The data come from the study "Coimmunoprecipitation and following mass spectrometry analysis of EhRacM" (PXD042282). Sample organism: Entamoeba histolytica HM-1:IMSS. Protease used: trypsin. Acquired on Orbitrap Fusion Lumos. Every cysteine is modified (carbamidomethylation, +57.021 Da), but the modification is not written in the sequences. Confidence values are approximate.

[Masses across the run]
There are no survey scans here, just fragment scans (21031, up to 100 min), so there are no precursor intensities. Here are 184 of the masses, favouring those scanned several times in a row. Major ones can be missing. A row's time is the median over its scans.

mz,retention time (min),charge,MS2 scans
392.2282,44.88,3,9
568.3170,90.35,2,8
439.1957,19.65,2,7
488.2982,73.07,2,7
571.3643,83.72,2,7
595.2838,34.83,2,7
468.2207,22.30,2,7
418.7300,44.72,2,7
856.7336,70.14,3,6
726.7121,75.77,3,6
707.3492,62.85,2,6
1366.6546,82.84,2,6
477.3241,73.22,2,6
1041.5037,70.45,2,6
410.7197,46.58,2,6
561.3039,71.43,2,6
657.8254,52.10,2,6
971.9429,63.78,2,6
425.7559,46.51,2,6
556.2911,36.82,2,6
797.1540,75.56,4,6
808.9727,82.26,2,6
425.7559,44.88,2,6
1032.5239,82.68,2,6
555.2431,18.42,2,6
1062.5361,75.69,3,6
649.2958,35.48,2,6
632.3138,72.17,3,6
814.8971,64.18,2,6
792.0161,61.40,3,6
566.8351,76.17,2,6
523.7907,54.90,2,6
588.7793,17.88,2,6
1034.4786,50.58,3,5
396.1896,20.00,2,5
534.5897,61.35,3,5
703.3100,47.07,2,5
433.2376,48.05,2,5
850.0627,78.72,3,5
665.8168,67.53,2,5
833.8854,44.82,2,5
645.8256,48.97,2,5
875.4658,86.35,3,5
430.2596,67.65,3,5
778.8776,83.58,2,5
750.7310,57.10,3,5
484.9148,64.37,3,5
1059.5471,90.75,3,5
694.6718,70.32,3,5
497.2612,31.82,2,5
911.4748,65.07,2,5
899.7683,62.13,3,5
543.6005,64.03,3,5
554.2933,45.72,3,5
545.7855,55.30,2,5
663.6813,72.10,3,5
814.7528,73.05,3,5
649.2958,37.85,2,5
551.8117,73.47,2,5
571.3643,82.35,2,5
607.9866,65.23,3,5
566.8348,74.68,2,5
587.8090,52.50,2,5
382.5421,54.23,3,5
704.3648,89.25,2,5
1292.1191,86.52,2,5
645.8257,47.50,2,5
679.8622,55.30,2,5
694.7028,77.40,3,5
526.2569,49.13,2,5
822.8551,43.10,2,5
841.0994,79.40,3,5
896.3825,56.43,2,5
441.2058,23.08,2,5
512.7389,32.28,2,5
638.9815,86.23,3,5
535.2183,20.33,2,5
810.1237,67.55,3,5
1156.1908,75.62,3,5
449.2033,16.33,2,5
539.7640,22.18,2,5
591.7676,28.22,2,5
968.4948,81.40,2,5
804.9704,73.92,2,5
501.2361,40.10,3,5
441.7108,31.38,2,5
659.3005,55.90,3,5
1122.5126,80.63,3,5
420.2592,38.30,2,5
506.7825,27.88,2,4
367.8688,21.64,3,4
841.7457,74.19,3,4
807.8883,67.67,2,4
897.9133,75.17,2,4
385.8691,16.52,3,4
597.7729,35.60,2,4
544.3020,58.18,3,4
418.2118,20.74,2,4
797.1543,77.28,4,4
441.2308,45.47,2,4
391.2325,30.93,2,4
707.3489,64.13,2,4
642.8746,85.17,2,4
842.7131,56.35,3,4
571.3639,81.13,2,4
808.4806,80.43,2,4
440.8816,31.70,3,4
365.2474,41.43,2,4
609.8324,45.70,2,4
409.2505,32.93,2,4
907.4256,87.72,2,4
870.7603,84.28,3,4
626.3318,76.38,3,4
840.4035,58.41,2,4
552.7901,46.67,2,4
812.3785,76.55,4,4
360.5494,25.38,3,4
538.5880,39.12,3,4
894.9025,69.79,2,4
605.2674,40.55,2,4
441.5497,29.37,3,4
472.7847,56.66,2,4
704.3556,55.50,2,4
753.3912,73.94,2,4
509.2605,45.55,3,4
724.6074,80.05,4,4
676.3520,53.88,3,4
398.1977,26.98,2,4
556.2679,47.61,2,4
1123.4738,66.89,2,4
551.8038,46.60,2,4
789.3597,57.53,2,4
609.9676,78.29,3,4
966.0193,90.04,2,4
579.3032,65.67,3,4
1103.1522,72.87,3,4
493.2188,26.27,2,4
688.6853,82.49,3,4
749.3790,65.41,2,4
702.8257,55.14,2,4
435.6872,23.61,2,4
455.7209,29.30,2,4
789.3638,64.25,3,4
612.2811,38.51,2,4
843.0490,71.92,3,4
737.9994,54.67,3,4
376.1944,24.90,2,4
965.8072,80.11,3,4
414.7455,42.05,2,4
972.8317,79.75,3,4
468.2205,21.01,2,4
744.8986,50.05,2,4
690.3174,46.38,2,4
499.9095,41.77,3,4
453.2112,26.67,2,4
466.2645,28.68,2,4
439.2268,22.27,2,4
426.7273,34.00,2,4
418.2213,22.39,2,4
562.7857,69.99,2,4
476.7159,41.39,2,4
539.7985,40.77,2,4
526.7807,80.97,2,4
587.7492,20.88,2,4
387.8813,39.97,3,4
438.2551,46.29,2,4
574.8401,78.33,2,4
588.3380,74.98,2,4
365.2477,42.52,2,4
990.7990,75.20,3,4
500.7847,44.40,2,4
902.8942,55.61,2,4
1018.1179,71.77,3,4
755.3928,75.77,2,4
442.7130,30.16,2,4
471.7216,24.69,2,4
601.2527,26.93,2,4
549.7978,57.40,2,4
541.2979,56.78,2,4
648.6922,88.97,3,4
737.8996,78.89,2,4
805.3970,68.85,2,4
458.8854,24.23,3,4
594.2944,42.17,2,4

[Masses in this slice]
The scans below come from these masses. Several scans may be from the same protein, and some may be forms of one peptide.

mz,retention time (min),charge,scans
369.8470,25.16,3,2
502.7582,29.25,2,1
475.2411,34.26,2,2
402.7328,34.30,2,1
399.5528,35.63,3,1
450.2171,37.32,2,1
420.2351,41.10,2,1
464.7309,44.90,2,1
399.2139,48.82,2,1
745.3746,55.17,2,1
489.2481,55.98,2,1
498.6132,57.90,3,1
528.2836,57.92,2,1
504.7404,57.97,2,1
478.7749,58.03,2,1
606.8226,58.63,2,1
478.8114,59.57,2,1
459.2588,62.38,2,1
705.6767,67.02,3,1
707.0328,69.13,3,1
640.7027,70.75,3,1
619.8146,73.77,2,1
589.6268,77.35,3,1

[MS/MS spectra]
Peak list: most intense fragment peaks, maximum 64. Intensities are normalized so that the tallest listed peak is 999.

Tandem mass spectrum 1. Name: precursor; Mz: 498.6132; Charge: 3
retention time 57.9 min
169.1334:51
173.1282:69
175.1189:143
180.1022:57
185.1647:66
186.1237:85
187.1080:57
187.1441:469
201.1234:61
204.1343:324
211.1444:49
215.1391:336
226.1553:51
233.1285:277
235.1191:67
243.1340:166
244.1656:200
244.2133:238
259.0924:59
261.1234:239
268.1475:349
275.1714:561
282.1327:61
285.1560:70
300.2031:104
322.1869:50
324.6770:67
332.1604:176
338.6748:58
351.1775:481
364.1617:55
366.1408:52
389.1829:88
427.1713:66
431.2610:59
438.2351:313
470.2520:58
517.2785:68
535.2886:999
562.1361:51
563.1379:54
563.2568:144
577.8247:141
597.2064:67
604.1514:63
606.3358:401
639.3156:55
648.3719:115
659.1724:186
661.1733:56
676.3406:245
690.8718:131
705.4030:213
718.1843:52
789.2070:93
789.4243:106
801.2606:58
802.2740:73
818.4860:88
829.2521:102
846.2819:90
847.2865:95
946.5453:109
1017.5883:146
Assignment: IPEHAQIVANVFR (secure, 99%)
Source protein: J domain-containing protein (EHI_188910, C4M2V8)
Peak assignments: [(175.1189, "y1"), (211.1444, "b2"), (285.1560, "internal-VAN"), (322.1869, "y2"), (338.6748, "b6++"), (364.1617, "internal-PEH"), (563.2568, "internal-PEHAQ"), (577.8247, "y10++"), (606.3358, "y5"), (676.3406, "b6"), (690.8718, "y12++"), (705.4030, "y6"), (789.4243, "b7"), (818.4860, "y7"), (946.5453, "y8"), (1017.5883, "y9")]

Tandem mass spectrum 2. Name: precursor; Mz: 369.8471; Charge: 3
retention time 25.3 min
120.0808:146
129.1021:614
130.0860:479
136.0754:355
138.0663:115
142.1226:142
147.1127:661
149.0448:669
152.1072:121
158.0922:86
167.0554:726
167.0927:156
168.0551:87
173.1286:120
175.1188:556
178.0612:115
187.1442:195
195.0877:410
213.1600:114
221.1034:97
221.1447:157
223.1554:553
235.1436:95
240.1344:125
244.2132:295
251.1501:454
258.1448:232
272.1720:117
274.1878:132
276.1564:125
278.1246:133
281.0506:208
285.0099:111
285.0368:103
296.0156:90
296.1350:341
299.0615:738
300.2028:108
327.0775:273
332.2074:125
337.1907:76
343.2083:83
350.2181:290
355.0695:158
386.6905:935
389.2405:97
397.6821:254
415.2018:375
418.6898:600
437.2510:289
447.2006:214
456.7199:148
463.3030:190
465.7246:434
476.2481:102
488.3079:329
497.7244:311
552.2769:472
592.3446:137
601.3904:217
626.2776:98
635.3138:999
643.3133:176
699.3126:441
Assignment: LTGHM[Oxidation]DYVR (secure, 99%)
Source protein: Coatomer alpha subunit, putative (EHI_088090, A0A8U0WPY0)
Peak assignments: [(136.0754, "imm Y"), (158.0922, "y1-NH3"), (175.1188, "y1"), (187.1442, "a2"), (274.1878, "y2"), (278.1246, "internal-TGH-H2O"), (296.1350, "internal-TGH"), (386.6905, "y6-CH4SO++"), (415.2018, "y7-CH4SO++"), (418.6898, "y6++"), (437.2510, "y3"), (447.2006, "y7++"), (465.7246, "y8-CH4SO++"), (497.7244, "y8++"), (552.2769, "y4"), (635.3138, "y5-CH4SO"), (699.3126, "y5")]

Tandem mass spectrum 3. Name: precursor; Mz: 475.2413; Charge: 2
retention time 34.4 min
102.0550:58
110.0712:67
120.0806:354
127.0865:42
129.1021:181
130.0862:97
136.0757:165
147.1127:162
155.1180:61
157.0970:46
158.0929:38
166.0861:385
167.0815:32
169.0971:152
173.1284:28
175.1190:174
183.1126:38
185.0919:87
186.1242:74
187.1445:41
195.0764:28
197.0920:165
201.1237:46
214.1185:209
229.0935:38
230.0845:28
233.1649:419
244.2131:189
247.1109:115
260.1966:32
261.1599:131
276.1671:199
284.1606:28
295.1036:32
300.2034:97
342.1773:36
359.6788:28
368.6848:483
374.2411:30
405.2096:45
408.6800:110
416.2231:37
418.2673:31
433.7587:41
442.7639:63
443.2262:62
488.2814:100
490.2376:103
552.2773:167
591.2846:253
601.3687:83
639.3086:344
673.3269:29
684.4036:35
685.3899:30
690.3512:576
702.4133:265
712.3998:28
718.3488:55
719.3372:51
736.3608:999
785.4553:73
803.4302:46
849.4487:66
Assignment: VNPSFETR (secure, 99%)
Source protein: Coatomer alpha subunit, putative (EHI_088090, A0A8U0WPY0)
Peak assignments: [(102.0550, "imm E"), (120.0806, "imm F"), (157.0970, "internal-PS-CO"), (158.0929, "y1-NH3"), (167.0815, "internal-PS-H2O"), (175.1190, "y1"), (185.0919, "internal-PS"), (186.1242, "a2"), (197.0920, "b2-NH3"), (214.1185, "b2"), (276.1671, "y2"), (359.6788, "y6-H2O++"), (368.6848, "y6++"), (405.2096, "y3"), (552.2773, "y4"), (639.3086, "y5"), (718.3488, "y6-H2O"), (719.3372, "y6-NH3"), (736.3608, "y6")]

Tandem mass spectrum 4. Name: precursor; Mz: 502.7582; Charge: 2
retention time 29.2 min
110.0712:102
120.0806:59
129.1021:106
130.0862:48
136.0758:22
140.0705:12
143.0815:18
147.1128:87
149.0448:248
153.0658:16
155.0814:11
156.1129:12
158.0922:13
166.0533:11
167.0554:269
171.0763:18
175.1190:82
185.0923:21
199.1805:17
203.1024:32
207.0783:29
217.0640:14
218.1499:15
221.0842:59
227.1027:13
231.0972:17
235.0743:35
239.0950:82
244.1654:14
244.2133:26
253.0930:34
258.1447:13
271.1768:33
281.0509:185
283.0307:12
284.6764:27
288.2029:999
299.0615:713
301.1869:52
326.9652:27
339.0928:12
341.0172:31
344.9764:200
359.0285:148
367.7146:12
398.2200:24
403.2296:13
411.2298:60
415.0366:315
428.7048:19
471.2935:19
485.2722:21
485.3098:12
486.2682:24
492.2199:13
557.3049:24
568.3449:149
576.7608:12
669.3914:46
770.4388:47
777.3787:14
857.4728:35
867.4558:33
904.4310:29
Assignment: M[Oxidation]STTPGIGPK (probable, 90%)
Source protein: J domain-containing protein (EHI_188910, C4M2V8)
Peak assignments: [(129.1021, "y1-H2O"), (130.0862, "y1-NH3"), (147.1128, "y1"), (171.0763, "b2-CH4SO"), (207.0783, "a2"), (217.0640, "b2-H2O"), (235.0743, "b2"), (244.1654, "y2"), (284.6764, "y6++"), (301.1869, "y3"), (471.2935, "y5"), (568.3449, "y6"), (669.3914, "y7"), (770.4388, "y8"), (857.4728, "y9")]

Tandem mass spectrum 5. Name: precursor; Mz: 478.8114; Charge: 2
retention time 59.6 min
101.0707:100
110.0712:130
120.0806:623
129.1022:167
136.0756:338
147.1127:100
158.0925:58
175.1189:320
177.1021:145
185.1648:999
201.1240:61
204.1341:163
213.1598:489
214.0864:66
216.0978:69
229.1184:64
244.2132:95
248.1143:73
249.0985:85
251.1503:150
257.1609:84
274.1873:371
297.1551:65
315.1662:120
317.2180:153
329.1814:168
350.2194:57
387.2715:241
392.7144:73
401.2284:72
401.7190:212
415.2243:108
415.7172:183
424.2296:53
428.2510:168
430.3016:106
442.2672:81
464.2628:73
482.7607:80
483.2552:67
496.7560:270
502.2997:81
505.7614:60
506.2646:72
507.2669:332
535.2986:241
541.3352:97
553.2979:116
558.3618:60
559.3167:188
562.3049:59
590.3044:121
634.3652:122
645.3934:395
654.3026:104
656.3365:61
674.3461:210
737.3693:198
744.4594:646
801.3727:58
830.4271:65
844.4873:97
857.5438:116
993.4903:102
Assignment: VLVSQLIGK (secure, 99%)
Source protein: J domain-containing protein (EHI_188910, C4M2V8)
Peak assignments: [(101.0707, "imm Q"), (129.1022, "y1-H2O"), (147.1127, "y1"), (185.1648, "a2"), (204.1341, "y2"), (213.1598, "b2"), (297.1551, "internal-VSQ-H2O"), (315.1662, "internal-VSQ"), (317.2180, "y3"), (329.1814, "internal-SQL"), (428.2510, "internal-LVSQ"), (430.3016, "y4"), (442.2672, "internal-SQLI"), (541.3352, "y5-NH3"), (558.3618, "y5"), (645.3934, "y6"), (744.4594, "y7"), (857.5438, "y8")]
Probably co-isolated: LHVNAVFM[Oxidation]GFQR/3 at m/z 478.92, with y1 175.1189, b2 251.1503, b3 350.2194, b4 464.2628, y4 507.2669, b5 535.2986, b6 634.3652, y5 654.3026, y6 801.3727

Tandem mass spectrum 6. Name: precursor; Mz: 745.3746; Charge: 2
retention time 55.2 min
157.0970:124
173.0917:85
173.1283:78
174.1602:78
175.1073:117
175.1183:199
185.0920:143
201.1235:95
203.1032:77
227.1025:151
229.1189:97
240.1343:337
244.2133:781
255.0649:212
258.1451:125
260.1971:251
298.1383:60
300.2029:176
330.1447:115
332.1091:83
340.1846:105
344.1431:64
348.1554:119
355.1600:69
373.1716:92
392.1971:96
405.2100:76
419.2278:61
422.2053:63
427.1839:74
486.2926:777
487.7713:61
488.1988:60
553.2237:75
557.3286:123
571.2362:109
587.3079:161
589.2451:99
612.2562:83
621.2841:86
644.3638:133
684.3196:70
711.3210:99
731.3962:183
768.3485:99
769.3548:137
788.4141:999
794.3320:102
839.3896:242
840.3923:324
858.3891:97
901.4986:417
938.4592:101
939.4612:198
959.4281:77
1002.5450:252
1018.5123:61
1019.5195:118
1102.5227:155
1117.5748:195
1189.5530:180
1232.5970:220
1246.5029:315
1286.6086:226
Assignment: GSLDDTLGSSAPEIK (secure, 99%)
Source protein: J domain-containing protein (EHI_188910, C4M2V8)
Peak assignments: [(173.1283, "internal-SL-CO"), (201.1235, "internal-SL"), (227.1025, "internal-PE"), (229.1189, "internal-LD"), (240.1343, "b3-H2O"), (258.1451, "b3"), (260.1971, "y2"), (298.1383, "internal-APE"), (332.1091, "internal-DDT"), (340.1846, "internal-PEI"), (344.1431, "internal-LDD"), (355.1600, "b4-H2O"), (373.1716, "b4"), (486.2926, "y4"), (488.1988, "b5"), (557.3286, "y5"), (571.2362, "b6-H2O"), (589.2451, "b6"), (644.3638, "y6"), (684.3196, "b7-H2O"), (731.3962, "y7"), (788.4141, "y8"), (901.4986, "y9"), (1002.5450, "y10"), (1117.5748, "y11"), (1232.5970, "y12")]

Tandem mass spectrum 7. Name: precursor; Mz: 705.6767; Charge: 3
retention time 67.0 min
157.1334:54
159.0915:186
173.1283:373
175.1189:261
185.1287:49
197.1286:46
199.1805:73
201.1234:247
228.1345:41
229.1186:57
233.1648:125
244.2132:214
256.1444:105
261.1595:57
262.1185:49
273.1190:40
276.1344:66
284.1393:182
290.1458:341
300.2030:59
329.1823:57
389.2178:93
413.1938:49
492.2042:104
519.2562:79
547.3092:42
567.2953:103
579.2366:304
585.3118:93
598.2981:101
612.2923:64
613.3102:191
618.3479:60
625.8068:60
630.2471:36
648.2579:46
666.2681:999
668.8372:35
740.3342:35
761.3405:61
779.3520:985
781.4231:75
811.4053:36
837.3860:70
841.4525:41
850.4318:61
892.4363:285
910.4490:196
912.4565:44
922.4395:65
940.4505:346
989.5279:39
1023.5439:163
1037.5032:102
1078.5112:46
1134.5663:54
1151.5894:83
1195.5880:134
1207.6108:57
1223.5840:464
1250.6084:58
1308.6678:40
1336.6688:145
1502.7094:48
Assignment: TVQFHPTEPWIISSSDDR (secure, 99%)
Source protein: Coatomer alpha subunit, putative (EHI_088090, A0A8U0WPY0)
Peak assignments: [(159.0915, "imm W"), (173.1283, "a2"), (175.1189, "y1"), (201.1234, "b2"), (228.1345, "internal-VQ"), (256.1444, "internal-PW-CO"), (273.1190, "y2-NH3"), (276.1344, "internal-QF"), (284.1393, "internal-PW"), (290.1458, "y2"), (329.1823, "b3"), (413.1938, "internal-QFH"), (492.2042, "y4"), (519.2562, "b9++"), (579.2366, "y5"), (585.3118, "a5"), (612.2923, "b10++"), (613.3102, "b5"), (648.2579, "y6-H2O"), (666.2681, "y6"), (668.8372, "b11++"), (761.3405, "y7-H2O"), (779.3520, "y7"), (811.4053, "b7"), (892.4363, "y8"), (912.4565, "a8"), (922.4395, "b8-H2O"), (940.4505, "b8"), (1037.5032, "b9"), (1078.5112, "y9"), (1195.5880, "a10"), (1223.5840, "b10"), (1308.6678, "a11"), (1336.6688, "b11"), (1502.7094, "y13")]
Probably co-isolated: LFQIEYATEAVK/2 at m/z 706.38, with b2 261.1595, b3 389.2178, y5 547.3092, y6 618.3479, y8 910.4490, y10 1151.5894

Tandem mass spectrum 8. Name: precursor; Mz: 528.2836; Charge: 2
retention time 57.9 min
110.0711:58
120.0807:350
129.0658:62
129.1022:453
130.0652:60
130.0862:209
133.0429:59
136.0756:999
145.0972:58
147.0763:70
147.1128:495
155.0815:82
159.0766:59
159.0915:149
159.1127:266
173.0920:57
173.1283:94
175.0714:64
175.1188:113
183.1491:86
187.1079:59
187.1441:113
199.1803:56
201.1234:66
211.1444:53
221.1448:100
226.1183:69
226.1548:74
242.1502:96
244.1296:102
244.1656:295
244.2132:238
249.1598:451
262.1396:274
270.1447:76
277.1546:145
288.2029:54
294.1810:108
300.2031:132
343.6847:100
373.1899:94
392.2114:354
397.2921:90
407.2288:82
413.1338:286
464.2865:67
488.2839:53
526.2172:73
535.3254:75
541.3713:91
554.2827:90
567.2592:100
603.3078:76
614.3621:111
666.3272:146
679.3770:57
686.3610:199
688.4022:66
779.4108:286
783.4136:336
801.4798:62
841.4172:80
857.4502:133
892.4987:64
Assignment: YLIVCYPK (secure, 99%)
Source protein: Coatomer alpha subunit, putative (EHI_088090, A0A8U0WPY0)
Peak assignments: [(129.1022, "y1-H2O"), (130.0862, "y1-NH3"), (133.0429, "imm C(cam)"), (136.0756, "imm Y"), (147.1128, "y1"), (226.1548, "y2-H2O"), (244.1656, "y2"), (249.1598, "a2"), (277.1546, "b2"), (373.1899, "internal-IVC"), (407.2288, "y3"), (567.2592, "y4"), (666.3272, "y5"), (779.4108, "y6"), (892.4987, "y7")]

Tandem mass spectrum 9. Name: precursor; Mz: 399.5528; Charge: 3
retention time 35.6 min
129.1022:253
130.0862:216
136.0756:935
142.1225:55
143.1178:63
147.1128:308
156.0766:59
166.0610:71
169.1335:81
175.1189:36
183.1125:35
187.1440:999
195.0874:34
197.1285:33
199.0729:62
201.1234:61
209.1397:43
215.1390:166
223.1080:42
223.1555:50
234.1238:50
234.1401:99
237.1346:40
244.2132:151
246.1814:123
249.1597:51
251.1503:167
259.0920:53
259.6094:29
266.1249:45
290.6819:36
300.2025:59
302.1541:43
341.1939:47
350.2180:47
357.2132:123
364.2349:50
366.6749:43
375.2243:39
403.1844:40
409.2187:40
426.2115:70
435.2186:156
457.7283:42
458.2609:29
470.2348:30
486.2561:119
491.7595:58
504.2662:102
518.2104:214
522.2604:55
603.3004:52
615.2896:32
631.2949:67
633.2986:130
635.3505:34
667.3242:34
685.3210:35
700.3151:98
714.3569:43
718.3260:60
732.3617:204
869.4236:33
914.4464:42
Assignment: TLLHVYEGHK (secure, 99%)
Source protein: Coatomer alpha subunit, putative (EHI_088090, A0A8U0WPY0)
Peak assignments: [(129.1022, "y1-H2O"), (130.0862, "y1-NH3"), (136.0756, "imm Y"), (147.1128, "y1"), (187.1440, "a2"), (195.0874, "internal-GH"), (197.1285, "b2-H2O"), (209.1397, "internal-HV-CO"), (215.1390, "b2"), (223.1555, "internal-LH-CO"), (237.1346, "internal-HV"), (251.1503, "internal-LH"), (341.1939, "y3"), (350.2180, "internal-LHV"), (364.2349, "internal-LLH"), (426.2115, "y7-H2O++"), (435.2186, "y7++"), (470.2348, "y4"), (491.7595, "y8++"), (615.2896, "y5-H2O"), (633.2986, "y5"), (714.3569, "y6-H2O"), (732.3617, "y6"), (869.4236, "y7")]

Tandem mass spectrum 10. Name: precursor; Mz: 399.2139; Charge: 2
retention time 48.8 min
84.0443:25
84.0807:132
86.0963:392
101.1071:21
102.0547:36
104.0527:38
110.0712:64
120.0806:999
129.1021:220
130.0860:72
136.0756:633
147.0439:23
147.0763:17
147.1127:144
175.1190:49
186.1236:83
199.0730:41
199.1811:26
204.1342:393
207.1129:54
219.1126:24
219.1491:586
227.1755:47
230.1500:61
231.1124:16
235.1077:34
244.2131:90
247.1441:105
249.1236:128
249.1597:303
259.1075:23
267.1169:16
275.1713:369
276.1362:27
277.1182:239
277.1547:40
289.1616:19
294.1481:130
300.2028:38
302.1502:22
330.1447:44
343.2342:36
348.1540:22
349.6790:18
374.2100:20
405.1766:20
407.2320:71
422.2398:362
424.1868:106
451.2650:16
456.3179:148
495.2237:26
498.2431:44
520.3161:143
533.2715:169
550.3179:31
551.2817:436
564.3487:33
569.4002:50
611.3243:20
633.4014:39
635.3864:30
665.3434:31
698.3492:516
Assignment: VFEFAGK (secure, 99%)
Source protein: Coatomer alpha subunit, putative (EHI_088090, A0A8U0WPY0)
Peak assignments: [(84.0443, "imm E-H2O"), (84.0807, "imm K-NH3"), (101.1071, "imm K"), (102.0547, "imm E"), (120.0806, "imm F"), (129.1021, "y1-H2O"), (130.0860, "y1-NH3"), (147.1127, "y1"), (186.1236, "y2-H2O"), (204.1342, "y2"), (219.1126, "internal-FA"), (219.1491, "a2"), (247.1441, "b2"), (249.1236, "internal-FE-CO"), (259.1075, "internal-FE-H2O"), (275.1713, "y3"), (276.1362, "internal-FAG"), (277.1182, "internal-FE"), (330.1447, "internal-EFA-H2O"), (348.1540, "internal-EFA"), (349.6790, "y6++"), (405.1766, "internal-EFAG"), (422.2398, "y4"), (424.1868, "internal-FEF"), (495.2237, "internal-FEFA"), (533.2715, "y5-H2O"), (551.2817, "y5"), (698.3492, "y6")]

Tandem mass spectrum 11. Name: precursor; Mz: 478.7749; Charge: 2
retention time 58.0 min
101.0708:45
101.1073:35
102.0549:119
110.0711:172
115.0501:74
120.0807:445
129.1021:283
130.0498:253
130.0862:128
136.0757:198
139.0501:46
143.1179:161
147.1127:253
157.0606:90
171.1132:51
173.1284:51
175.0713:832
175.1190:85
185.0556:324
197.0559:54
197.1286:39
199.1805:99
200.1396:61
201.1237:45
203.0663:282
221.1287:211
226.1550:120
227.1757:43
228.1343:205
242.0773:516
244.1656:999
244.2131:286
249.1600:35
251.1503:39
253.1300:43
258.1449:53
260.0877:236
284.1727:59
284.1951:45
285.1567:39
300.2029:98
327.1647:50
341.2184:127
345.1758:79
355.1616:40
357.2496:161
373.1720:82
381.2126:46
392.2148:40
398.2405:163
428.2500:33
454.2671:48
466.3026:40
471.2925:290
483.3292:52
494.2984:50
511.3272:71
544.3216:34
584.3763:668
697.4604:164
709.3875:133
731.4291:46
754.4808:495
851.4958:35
Assignment: DSGLINLPK (secure, 99%)
Source protein: Coatomer alpha subunit, putative (EHI_088090, A0A8U0WPY0)
Peak assignments: [(101.1073, "imm K"), (129.1021, "y1-H2O"), (130.0862, "y1-NH3"), (143.1179, "internal-GL-CO"), (147.1127, "y1"), (171.1132, "internal-GL"), (175.0713, "a2"), (185.0556, "b2-H2O"), (199.1805, "internal-LI-CO"), (200.1396, "internal-IN-CO"), (203.0663, "b2"), (226.1550, "y2-H2O"), (227.1757, "internal-LI"), (228.1343, "internal-IN"), (242.0773, "b3-H2O"), (244.1656, "y2"), (258.1449, "internal-SGL"), (260.0877, "b3"), (284.1951, "internal-GLI"), (341.2184, "internal-LIN"), (345.1758, "a4"), (355.1616, "b4-H2O"), (357.2496, "y3"), (373.1720, "b4"), (398.2405, "internal-GLIN"), (454.2671, "y4-NH3"), (471.2925, "y4"), (584.3763, "y5"), (697.4604, "y6"), (754.4808, "y7")]

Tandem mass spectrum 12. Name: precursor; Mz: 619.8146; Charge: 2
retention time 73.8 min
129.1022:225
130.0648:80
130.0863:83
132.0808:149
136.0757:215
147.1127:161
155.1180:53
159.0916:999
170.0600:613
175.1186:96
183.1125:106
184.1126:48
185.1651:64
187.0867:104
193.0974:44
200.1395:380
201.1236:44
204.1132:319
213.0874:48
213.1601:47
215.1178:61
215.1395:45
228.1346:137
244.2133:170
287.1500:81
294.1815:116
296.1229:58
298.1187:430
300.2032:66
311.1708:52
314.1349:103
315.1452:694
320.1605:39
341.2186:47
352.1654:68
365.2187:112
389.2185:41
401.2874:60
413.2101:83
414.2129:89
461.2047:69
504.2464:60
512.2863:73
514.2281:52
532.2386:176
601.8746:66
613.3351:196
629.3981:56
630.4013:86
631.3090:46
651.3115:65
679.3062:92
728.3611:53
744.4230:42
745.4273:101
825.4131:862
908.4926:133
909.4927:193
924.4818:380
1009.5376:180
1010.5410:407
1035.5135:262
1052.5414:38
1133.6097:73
Assignment: WQVPDTFAFK (secure, 99%)
Source protein: J domain-containing protein (EHI_188910, C4M2V8)
Peak assignments: [(129.1022, "y1-H2O"), (130.0863, "y1-NH3"), (147.1127, "y1"), (159.0916, "imm W"), (200.1395, "internal-QV-CO"), (213.0874, "internal-PD"), (228.1346, "internal-QV"), (287.1500, "a2"), (294.1815, "y2"), (296.1229, "internal-PDT-H2O"), (298.1187, "b2-NH3"), (314.1349, "internal-PDT"), (315.1452, "b2"), (320.1605, "internal-TFA"), (365.2187, "y3"), (413.2101, "y7++"), (414.2129, "b3"), (461.2047, "internal-PDTF"), (512.2863, "y4"), (532.2386, "internal-PDTFA"), (613.3351, "y5"), (679.3062, "internal-PDTFAF"), (728.3611, "y6"), (825.4131, "y7"), (924.4818, "y8"), (1035.5135, "y9-NH3"), (1052.5414, "y9")]

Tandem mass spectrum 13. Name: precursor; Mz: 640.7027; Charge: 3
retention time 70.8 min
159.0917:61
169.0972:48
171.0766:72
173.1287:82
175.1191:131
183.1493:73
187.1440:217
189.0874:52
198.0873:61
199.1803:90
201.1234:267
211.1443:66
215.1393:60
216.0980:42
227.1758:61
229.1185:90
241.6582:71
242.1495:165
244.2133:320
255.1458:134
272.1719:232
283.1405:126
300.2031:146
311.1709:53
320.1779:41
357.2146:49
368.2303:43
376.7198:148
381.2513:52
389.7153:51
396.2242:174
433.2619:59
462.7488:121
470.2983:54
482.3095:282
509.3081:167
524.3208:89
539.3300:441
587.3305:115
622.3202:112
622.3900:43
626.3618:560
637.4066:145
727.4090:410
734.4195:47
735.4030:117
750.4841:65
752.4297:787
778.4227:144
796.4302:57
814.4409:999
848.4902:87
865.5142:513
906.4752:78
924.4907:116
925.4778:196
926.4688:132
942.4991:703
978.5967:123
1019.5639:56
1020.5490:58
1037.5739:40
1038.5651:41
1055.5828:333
Assignment: DLKPANLLLQSTSGPLPR (secure, 99%)
Source protein: Protein kinase domain containing protein (EHI_168210, C4M4Q7)
Peak assignments: [(169.0972, "internal-PA"), (171.0766, "internal-ST-H2O"), (175.1191, "y1"), (183.1493, "internal-PL-CO"), (189.0874, "internal-ST"), (198.0873, "internal-QS-H2O"), (199.1803, "internal-LL-CO"), (201.1234, "a2"), (211.1443, "internal-PL"), (216.0980, "internal-QS"), (227.1758, "internal-LL"), (229.1185, "b2"), (241.6582, "y4++"), (242.1495, "internal-LQ"), (255.1458, "y2-NH3"), (272.1719, "y2"), (283.1405, "internal-PAN"), (311.1709, "b6-H2O++"), (320.1779, "b6++"), (357.2146, "b3"), (368.2303, "y3-NH3"), (376.7198, "b7++"), (396.2242, "internal-PANL"), (433.2619, "b8++"), (462.7488, "y9-H2O++"), (482.3095, "y4"), (509.3081, "internal-PANLL"), (539.3300, "y5"), (622.3202, "b6-NH3"), (622.3900, "internal-PANLLL"), (626.3618, "y6"), (727.4090, "y7"), (734.4195, "b7-H2O"), (735.4030, "b7-NH3"), (752.4297, "b7"), (796.4302, "y8-H2O"), (814.4409, "y8"), (848.4902, "b8-NH3"), (865.5142, "b8"), (924.4907, "y9-H2O"), (925.4778, "y9-NH3"), (942.4991, "y9"), (978.5967, "b9"), (1037.5739, "y10-H2O"), (1038.5651, "y10-NH3"), (1055.5828, "y10")]

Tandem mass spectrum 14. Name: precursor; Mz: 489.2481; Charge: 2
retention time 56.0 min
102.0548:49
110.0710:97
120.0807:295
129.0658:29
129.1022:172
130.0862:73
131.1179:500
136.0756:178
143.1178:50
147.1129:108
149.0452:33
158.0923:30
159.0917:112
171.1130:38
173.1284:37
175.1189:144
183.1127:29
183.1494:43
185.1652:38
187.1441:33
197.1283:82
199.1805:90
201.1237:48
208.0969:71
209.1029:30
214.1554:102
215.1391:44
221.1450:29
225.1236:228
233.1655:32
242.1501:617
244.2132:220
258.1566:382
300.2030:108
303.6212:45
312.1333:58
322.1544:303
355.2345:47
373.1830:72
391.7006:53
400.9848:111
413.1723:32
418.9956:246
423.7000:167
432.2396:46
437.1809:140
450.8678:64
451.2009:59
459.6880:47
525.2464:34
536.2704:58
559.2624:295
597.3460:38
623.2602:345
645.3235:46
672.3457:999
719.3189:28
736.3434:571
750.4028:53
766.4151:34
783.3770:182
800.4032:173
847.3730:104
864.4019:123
Assignment: IQLWDM[Oxidation]R (secure, 99%)
Source protein: Coatomer alpha subunit, putative (EHI_088090, A0A8U0WPY0)
Peak assignments: [(158.0923, "y1-NH3"), (159.0917, "imm W"), (175.1189, "y1"), (214.1554, "a2"), (225.1236, "b2-NH3"), (242.1501, "b2"), (258.1566, "y2-CH4SO"), (303.6212, "y4-NH3++"), (312.1333, "y4++"), (322.1544, "y2"), (355.2345, "b3"), (373.1830, "y3-CH4SO"), (423.7000, "y6-H2O++"), (437.1809, "y3"), (559.2624, "y4-CH4SO"), (623.2602, "y4"), (672.3457, "y5-CH4SO"), (719.3189, "y5-NH3"), (736.3434, "y5"), (800.4032, "y6-CH4SO"), (847.3730, "y6-NH3"), (864.4019, "y6")]

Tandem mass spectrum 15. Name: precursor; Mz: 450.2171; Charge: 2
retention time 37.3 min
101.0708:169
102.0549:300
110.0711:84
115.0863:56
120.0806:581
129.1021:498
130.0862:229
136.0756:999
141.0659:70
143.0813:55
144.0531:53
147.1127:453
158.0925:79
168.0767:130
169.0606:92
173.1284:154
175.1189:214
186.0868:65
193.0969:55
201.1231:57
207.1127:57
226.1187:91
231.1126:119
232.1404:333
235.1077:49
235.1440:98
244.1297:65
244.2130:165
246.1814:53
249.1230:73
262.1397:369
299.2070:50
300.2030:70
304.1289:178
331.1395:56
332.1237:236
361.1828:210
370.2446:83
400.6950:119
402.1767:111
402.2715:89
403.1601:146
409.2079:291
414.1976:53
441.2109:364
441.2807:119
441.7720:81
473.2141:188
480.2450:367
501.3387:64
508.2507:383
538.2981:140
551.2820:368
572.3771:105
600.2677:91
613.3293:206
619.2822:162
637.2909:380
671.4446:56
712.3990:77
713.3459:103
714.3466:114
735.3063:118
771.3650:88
Assignment: QGYAAFDK (secure, 99%)
Source protein: Coatomer alpha subunit, putative (EHI_088090, A0A8U0WPY0)
Peak assignments: [(101.0708, "a1"), (115.0863, "internal-AA-CO"), (120.0806, "imm F"), (129.1021, "y1-H2O"), (130.0862, "y1-NH3"), (136.0756, "imm Y"), (143.0813, "internal-AA"), (147.1127, "y1"), (158.0925, "a2"), (168.0767, "b2-H2O"), (169.0606, "b2-NH3"), (186.0868, "b2"), (207.1127, "internal-YA-CO"), (235.1077, "internal-YA"), (244.1297, "y2-H2O"), (262.1397, "y2"), (331.1395, "b3-H2O"), (332.1237, "b3-NH3"), (402.1767, "b4-H2O"), (403.1601, "b4-NH3"), (409.2079, "y3"), (441.2109, "precursor-H2O++"), (473.2141, "b5-H2O"), (480.2450, "y4"), (551.2820, "y5"), (714.3466, "y6"), (735.3063, "b7-H2O"), (771.3650, "y7")]
Probably co-isolated: QTVAVGVVK/2 at m/z 450.78, with y2 246.1814, y4 402.2715, y5 501.3387, y6 572.3771, y7 671.4446

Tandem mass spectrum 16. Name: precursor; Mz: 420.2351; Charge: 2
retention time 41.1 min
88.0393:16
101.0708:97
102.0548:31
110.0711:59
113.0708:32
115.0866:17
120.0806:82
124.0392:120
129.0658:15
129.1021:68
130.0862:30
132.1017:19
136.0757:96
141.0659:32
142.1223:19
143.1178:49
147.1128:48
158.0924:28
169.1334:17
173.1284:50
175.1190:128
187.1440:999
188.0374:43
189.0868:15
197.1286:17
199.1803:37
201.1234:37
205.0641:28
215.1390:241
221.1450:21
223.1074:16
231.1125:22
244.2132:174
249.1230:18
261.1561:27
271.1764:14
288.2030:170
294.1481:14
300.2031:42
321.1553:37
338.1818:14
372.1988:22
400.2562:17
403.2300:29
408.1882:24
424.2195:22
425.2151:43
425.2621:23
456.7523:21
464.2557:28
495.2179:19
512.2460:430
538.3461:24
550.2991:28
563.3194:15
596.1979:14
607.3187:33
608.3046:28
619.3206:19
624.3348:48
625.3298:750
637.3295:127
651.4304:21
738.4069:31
Assignment: TLISSYR (secure, 99%)
Source protein: Coatomer alpha subunit, putative (EHI_088090, A0A8U0WPY0)
Peak assignments: [(136.0757, "imm Y"), (158.0924, "y1-NH3"), (173.1284, "internal-IS-CO"), (175.1190, "y1"), (187.1440, "a2"), (197.1286, "b2-H2O"), (201.1234, "internal-IS"), (215.1390, "b2"), (321.1553, "y2-NH3"), (338.1818, "y2"), (408.1882, "y3-NH3"), (425.2151, "y3"), (495.2179, "y4-NH3"), (512.2460, "y4"), (607.3187, "y5-H2O"), (608.3046, "y5-NH3"), (625.3298, "y5"), (738.4069, "y6")]

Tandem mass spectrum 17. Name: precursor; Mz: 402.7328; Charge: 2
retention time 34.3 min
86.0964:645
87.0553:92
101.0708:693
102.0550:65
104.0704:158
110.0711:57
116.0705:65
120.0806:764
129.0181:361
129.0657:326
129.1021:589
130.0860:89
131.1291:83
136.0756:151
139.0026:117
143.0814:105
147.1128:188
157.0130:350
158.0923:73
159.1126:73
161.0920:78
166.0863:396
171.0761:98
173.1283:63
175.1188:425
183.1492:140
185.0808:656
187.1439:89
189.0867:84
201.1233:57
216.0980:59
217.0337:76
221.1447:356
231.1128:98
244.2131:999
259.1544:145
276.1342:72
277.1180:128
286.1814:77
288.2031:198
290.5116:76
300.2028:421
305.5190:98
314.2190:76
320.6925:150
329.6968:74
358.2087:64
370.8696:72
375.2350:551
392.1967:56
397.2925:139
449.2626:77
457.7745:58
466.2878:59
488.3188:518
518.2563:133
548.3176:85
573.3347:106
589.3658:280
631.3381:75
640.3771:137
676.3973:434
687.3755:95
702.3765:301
Assignment: GASTISIR (secure, 99%)
Source protein: Coatomer alpha subunit, putative (EHI_088090, A0A8U0WPY0)
Peak assignments: [(86.0964, "imm L/I"), (101.0708, "a2"), (129.0657, "b2"), (158.0923, "y1-NH3"), (175.1188, "y1"), (216.0980, "b3"), (286.1814, "y5-H2O++"), (288.2031, "y2"), (329.6968, "y6-H2O++"), (358.2087, "y3-NH3"), (375.2350, "y3"), (488.3188, "y4"), (589.3658, "y5"), (676.3973, "y6")]

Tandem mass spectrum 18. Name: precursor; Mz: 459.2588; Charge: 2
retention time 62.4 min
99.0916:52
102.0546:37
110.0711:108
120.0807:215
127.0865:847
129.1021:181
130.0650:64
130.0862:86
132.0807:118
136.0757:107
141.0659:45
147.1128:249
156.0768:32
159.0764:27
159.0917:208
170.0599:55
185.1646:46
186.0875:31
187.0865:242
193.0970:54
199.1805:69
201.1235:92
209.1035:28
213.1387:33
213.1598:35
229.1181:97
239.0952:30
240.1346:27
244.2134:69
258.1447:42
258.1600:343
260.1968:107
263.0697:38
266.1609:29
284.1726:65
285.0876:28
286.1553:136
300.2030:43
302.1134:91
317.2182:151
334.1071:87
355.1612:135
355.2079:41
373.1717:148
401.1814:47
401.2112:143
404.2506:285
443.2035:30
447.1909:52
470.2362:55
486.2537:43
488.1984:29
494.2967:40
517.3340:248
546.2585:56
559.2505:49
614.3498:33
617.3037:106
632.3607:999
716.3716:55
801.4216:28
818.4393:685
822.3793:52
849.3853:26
Assignment: VWDISGLK (secure, 99%)
Source protein: Coatomer alpha subunit, putative (EHI_088090, A0A8U0WPY0)
Peak assignments: [(129.1021, "y1-H2O"), (130.0862, "y1-NH3"), (147.1128, "y1"), (159.0917, "imm W"), (201.1235, "internal-IS"), (229.1181, "internal-DI"), (240.1346, "internal-ISG-H2O"), (258.1447, "internal-ISG"), (258.1600, "a2"), (260.1968, "y2"), (286.1553, "b2"), (302.1134, "internal-WD"), (317.2182, "y3"), (373.1717, "internal-DISG"), (401.1814, "b3"), (401.2112, "y7-NH3++"), (404.2506, "y4"), (517.3340, "y5"), (614.3498, "y6-H2O"), (632.3607, "y6"), (801.4216, "y7-NH3"), (818.4393, "y7")]
Probably co-isolated: ADM[Oxidation]IVLVFDAHK/3 at m/z 458.91, with y2 284.1726, b3 334.1071, y3 355.2079, b4 447.1909, y4 470.2362, b5 546.2585, y5 617.3037, y6 716.3716

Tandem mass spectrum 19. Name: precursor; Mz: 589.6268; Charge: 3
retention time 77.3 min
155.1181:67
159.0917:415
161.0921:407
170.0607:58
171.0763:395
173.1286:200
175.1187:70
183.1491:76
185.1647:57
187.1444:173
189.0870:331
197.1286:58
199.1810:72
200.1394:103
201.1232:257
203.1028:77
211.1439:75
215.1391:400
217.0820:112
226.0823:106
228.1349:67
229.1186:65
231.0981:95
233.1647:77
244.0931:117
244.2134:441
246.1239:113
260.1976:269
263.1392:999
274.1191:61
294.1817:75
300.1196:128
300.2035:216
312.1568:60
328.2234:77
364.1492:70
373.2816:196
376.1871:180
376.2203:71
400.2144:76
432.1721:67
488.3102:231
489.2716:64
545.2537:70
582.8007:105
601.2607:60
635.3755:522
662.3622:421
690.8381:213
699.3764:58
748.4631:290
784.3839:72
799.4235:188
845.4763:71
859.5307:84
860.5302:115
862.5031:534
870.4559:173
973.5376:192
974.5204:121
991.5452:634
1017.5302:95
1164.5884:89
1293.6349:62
Assignment: LSWSEFFAHPYVQR (secure, 99%)
Source protein: Protein kinase domain containing protein (EHI_168210, C4M4Q7)
Peak assignments: [(159.0917, "imm W"), (173.1286, "a2"), (175.1187, "y1"), (201.1232, "b2"), (364.1492, "internal-SEF"), (400.2144, "y6++"), (582.8007, "y9++"), (662.3622, "y5"), (690.8381, "y11++"), (799.4235, "y6"), (870.4559, "y7"), (1017.5302, "y8"), (1164.5884, "y9"), (1293.6349, "y10")]
Probably co-isolated: STENLFDLIK/2 at m/z 590.32, with b2 189.0870, y2 260.1976, y3 373.2816, b4 432.1721, y4 488.3102, b5 545.2537, y5 635.3755, y6 748.4631, y7 862.5031, y8 991.5452

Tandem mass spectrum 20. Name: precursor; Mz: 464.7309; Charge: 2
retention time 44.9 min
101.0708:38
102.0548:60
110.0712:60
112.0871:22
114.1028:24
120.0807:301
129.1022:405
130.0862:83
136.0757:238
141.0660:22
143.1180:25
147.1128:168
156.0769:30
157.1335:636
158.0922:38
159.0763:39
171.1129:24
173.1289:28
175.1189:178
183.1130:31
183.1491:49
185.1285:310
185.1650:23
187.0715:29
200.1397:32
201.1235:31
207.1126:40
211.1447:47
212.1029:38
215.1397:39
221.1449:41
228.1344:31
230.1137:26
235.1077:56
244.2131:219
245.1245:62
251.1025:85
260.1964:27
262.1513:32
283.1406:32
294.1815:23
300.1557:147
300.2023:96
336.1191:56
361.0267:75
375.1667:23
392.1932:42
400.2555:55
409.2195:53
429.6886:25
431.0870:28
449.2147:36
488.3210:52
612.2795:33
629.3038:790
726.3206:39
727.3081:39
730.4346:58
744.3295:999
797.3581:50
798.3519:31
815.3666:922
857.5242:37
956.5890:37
Assignment: IADYGFSR (secure, 99%)
Source protein: Protein kinase domain containing protein (EHI_168210, C4M4Q7)
Peak assignments: [(112.0871, "imm R-NH3"), (120.0807, "imm F"), (136.0757, "imm Y"), (157.1335, "a2"), (158.0922, "y1-NH3"), (159.0763, "internal-AD-CO"), (175.1189, "y1"), (185.1285, "b2"), (187.0715, "internal-AD"), (207.1126, "internal-FS-CO"), (235.1077, "internal-FS"), (245.1245, "y2-NH3"), (262.1513, "y2"), (300.1557, "b3"), (336.1191, "internal-DYG"), (392.1932, "y3-NH3"), (409.2195, "y3"), (449.2147, "y4-NH3"), (612.2795, "y5-NH3"), (629.3038, "y5"), (726.3206, "y6-H2O"), (727.3081, "y6-NH3"), (744.3295, "y6"), (797.3581, "y7-H2O"), (815.3666, "y7")]

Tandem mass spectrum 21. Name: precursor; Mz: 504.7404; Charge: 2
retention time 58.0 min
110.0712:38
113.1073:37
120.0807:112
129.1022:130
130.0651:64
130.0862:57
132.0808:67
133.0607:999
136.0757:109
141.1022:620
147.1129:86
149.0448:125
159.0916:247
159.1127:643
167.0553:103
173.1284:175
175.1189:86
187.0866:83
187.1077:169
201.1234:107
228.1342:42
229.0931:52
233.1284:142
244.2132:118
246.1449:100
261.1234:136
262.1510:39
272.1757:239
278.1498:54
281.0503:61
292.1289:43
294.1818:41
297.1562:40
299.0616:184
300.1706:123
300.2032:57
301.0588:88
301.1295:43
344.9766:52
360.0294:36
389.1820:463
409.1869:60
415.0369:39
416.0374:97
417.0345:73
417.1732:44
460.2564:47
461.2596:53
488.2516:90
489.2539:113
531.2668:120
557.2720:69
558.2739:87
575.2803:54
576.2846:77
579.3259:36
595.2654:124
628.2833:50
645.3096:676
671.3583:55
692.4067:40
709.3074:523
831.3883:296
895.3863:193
Assignment: IWNWM[Oxidation]SR (secure, 99%)
Source protein: Coatomer alpha subunit, putative (EHI_088090, A0A8U0WPY0)
Peak assignments: [(159.0916, "imm W"), (175.1189, "y1"), (262.1510, "y2"), (272.1757, "a2"), (300.1706, "b2"), (409.1869, "y3"), (531.2668, "y4-CH4SO"), (595.2654, "y4"), (645.3096, "y5-CH4SO"), (709.3074, "y5"), (831.3883, "y6-CH4SO"), (895.3863, "y6")]

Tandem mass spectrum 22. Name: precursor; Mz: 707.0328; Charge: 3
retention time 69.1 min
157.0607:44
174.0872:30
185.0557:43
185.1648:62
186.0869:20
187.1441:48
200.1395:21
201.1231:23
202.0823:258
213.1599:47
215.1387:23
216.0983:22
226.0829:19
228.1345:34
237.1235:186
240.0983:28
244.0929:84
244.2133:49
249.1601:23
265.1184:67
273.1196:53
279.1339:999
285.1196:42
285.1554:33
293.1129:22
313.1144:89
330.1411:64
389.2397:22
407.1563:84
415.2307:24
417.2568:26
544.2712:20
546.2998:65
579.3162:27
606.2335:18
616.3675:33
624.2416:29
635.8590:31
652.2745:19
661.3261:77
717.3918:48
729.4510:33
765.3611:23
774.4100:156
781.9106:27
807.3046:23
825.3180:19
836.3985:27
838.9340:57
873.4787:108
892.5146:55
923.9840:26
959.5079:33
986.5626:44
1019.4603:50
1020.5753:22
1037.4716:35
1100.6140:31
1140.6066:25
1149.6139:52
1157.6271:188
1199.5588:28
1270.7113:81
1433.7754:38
Assignment: SNAGINEYIGNLVIDENRK (secure, 99%)
Source protein: Coatomer alpha subunit, putative (EHI_088090, A0A8U0WPY0)
Peak assignments: [(174.0872, "a2"), (185.0557, "b2-NH3"), (185.1648, "internal-LV-CO"), (186.0869, "internal-NA"), (200.1395, "internal-IN-CO"), (202.0823, "b2"), (213.1599, "internal-LV"), (216.0983, "internal-NE-CO"), (226.0829, "internal-NE-H2O"), (228.1345, "internal-IN"), (244.0929, "internal-NE"), (265.1184, "internal-EY-CO"), (273.1196, "b3"), (285.1554, "internal-GIN"), (293.1129, "internal-EY"), (313.1144, "b4-NH3"), (330.1411, "b4"), (407.1563, "internal-NEY"), (417.2568, "y3"), (546.2998, "y4"), (579.3162, "y10++"), (635.8590, "y11++"), (661.3261, "y5"), (717.3918, "y12++"), (774.4100, "y6"), (781.9106, "y13++"), (838.9340, "y14++"), (873.4787, "y7"), (923.9840, "y16++"), (959.5079, "y17++"), (986.5626, "y8"), (1100.6140, "y9"), (1140.6066, "y10-NH3"), (1157.6271, "y10"), (1270.7113, "y11"), (1433.7754, "y12")]

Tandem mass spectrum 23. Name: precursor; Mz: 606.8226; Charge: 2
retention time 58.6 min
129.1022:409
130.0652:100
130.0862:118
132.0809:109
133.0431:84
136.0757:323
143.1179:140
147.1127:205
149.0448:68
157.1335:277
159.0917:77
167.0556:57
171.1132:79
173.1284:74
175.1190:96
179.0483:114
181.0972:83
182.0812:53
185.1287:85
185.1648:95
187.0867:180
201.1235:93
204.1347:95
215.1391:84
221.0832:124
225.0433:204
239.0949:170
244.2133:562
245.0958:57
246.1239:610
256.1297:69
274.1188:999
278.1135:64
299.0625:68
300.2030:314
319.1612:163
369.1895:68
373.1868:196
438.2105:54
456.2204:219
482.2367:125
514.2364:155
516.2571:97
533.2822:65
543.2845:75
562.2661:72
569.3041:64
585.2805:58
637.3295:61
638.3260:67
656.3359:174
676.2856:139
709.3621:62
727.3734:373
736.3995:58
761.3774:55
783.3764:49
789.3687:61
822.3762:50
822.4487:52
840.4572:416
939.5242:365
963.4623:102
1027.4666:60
Assignment: SWVLASLHN[Deamidated]GK (secure, 99%)
Source protein: Coatomer alpha subunit, putative (EHI_088090, A0A8U0WPY0)
Peak assignments: [(129.1022, "y1-H2O"), (130.0862, "y1-NH3"), (147.1127, "y1"), (157.1335, "internal-LA-CO"), (159.0917, "imm W"), (173.1284, "internal-SL-CO"), (185.1287, "internal-LA"), (201.1235, "internal-SL"), (204.1347, "y2"), (246.1239, "a2"), (274.1188, "b2"), (319.1612, "y3"), (373.1868, "b3"), (438.2105, "y4-H2O"), (456.2204, "y4"), (569.3041, "y5"), (638.3260, "y6-H2O"), (656.3359, "y6"), (709.3621, "y7-H2O"), (727.3734, "y7"), (822.4487, "y8-H2O"), (840.4572, "y8"), (939.5242, "y9")]

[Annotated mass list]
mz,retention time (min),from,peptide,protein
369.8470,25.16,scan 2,LTGHM[Oxidation]DYVR,"Coatomer alpha subunit, putative (A0A8U0WPY0)"
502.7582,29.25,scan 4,M[Oxidation]STTPGIGPK,J domain-containing protein (C4M2V8)
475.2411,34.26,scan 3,VNPSFETR,"Coatomer alpha subunit, putative (A0A8U0WPY0)"
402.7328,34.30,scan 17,GASTISIR,"Coatomer alpha subunit, putative (A0A8U0WPY0)"
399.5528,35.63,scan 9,TLLHVYEGHK,"Coatomer alpha subunit, putative (A0A8U0WPY0)"
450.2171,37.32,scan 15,QGYAAFDK,"Coatomer alpha subunit, putative (A0A8U0WPY0)"
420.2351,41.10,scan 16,TLISSYR,"Coatomer alpha subunit, putative (A0A8U0WPY0)"
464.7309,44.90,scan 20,IADYGFSR,Protein kinase domain containing protein (C4M4Q7)
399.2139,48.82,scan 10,VFEFAGK,"Coatomer alpha subunit, putative (A0A8U0WPY0)"
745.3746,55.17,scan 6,GSLDDTLGSSAPEIK,J domain-containing protein (C4M2V8)
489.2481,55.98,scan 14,IQLWDM[Oxidation]R,"Coatomer alpha subunit, putative (A0A8U0WPY0)"
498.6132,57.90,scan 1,IPEHAQIVANVFR,J domain-containing protein (C4M2V8)
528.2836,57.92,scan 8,YLIVCYPK,"Coatomer alpha subunit, putative (A0A8U0WPY0)"
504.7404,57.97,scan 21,IWNWM[Oxidation]SR,"Coatomer alpha subunit, putative (A0A8U0WPY0)"
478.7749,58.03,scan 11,DSGLINLPK,"Coatomer alpha subunit, putative (A0A8U0WPY0)"
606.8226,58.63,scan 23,SWVLASLHN[Deamidated]GK,"Coatomer alpha subunit, putative (A0A8U0WPY0)"
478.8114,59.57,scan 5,VLVSQLIGK,J domain-containing protein (C4M2V8)
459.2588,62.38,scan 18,VWDISGLK,"Coatomer alpha subunit, putative (A0A8U0WPY0)"
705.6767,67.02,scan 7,TVQFHPTEPWIISSSDDR,"Coatomer alpha subunit, putative (A0A8U0WPY0)"
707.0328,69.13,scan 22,SNAGINEYIGNLVIDENRK,"Coatomer alpha subunit, putative (A0A8U0WPY0)"
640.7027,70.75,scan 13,DLKPANLLLQSTSGPLPR,Protein kinase domain containing protein (C4M4Q7)
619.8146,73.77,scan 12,WQVPDTFAFK,J domain-containing protein (C4M2V8)
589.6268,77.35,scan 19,LSWSEFFAHPYVQR,Protein kinase domain containing protein (C4M4Q7)

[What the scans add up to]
- Scans 1, 4, 5, 6 and 12: 5 peptides of J domain-containing protein (EHI_188910, C4M2V8). These scans cover residues 1745-1763, 1833-1842, 1969-1981 and 2014-2028 of its 2111 residues.
- Scans 2, 3, 7, 8, 9, 10, 11, 14, 15, 16, 17, 18, 21, 22 and 23: 15 peptides of Coatomer alpha subunit, putative (EHI_088090, A0A8U0WPY0). These scans cover residues 5-12, 26-43, 46-55, 93-119, 123-129, 167-174, 266-272, 327-333, 335-343, 345-371 and 401-416 of its 795 residues.
- Scans 13, 19 and 20: 3 peptides of Protein kinase domain containing protein (EHI_168210, C4M4Q7). These scans cover residues 430-447, 450-457 and 551-564 of its 584 residues.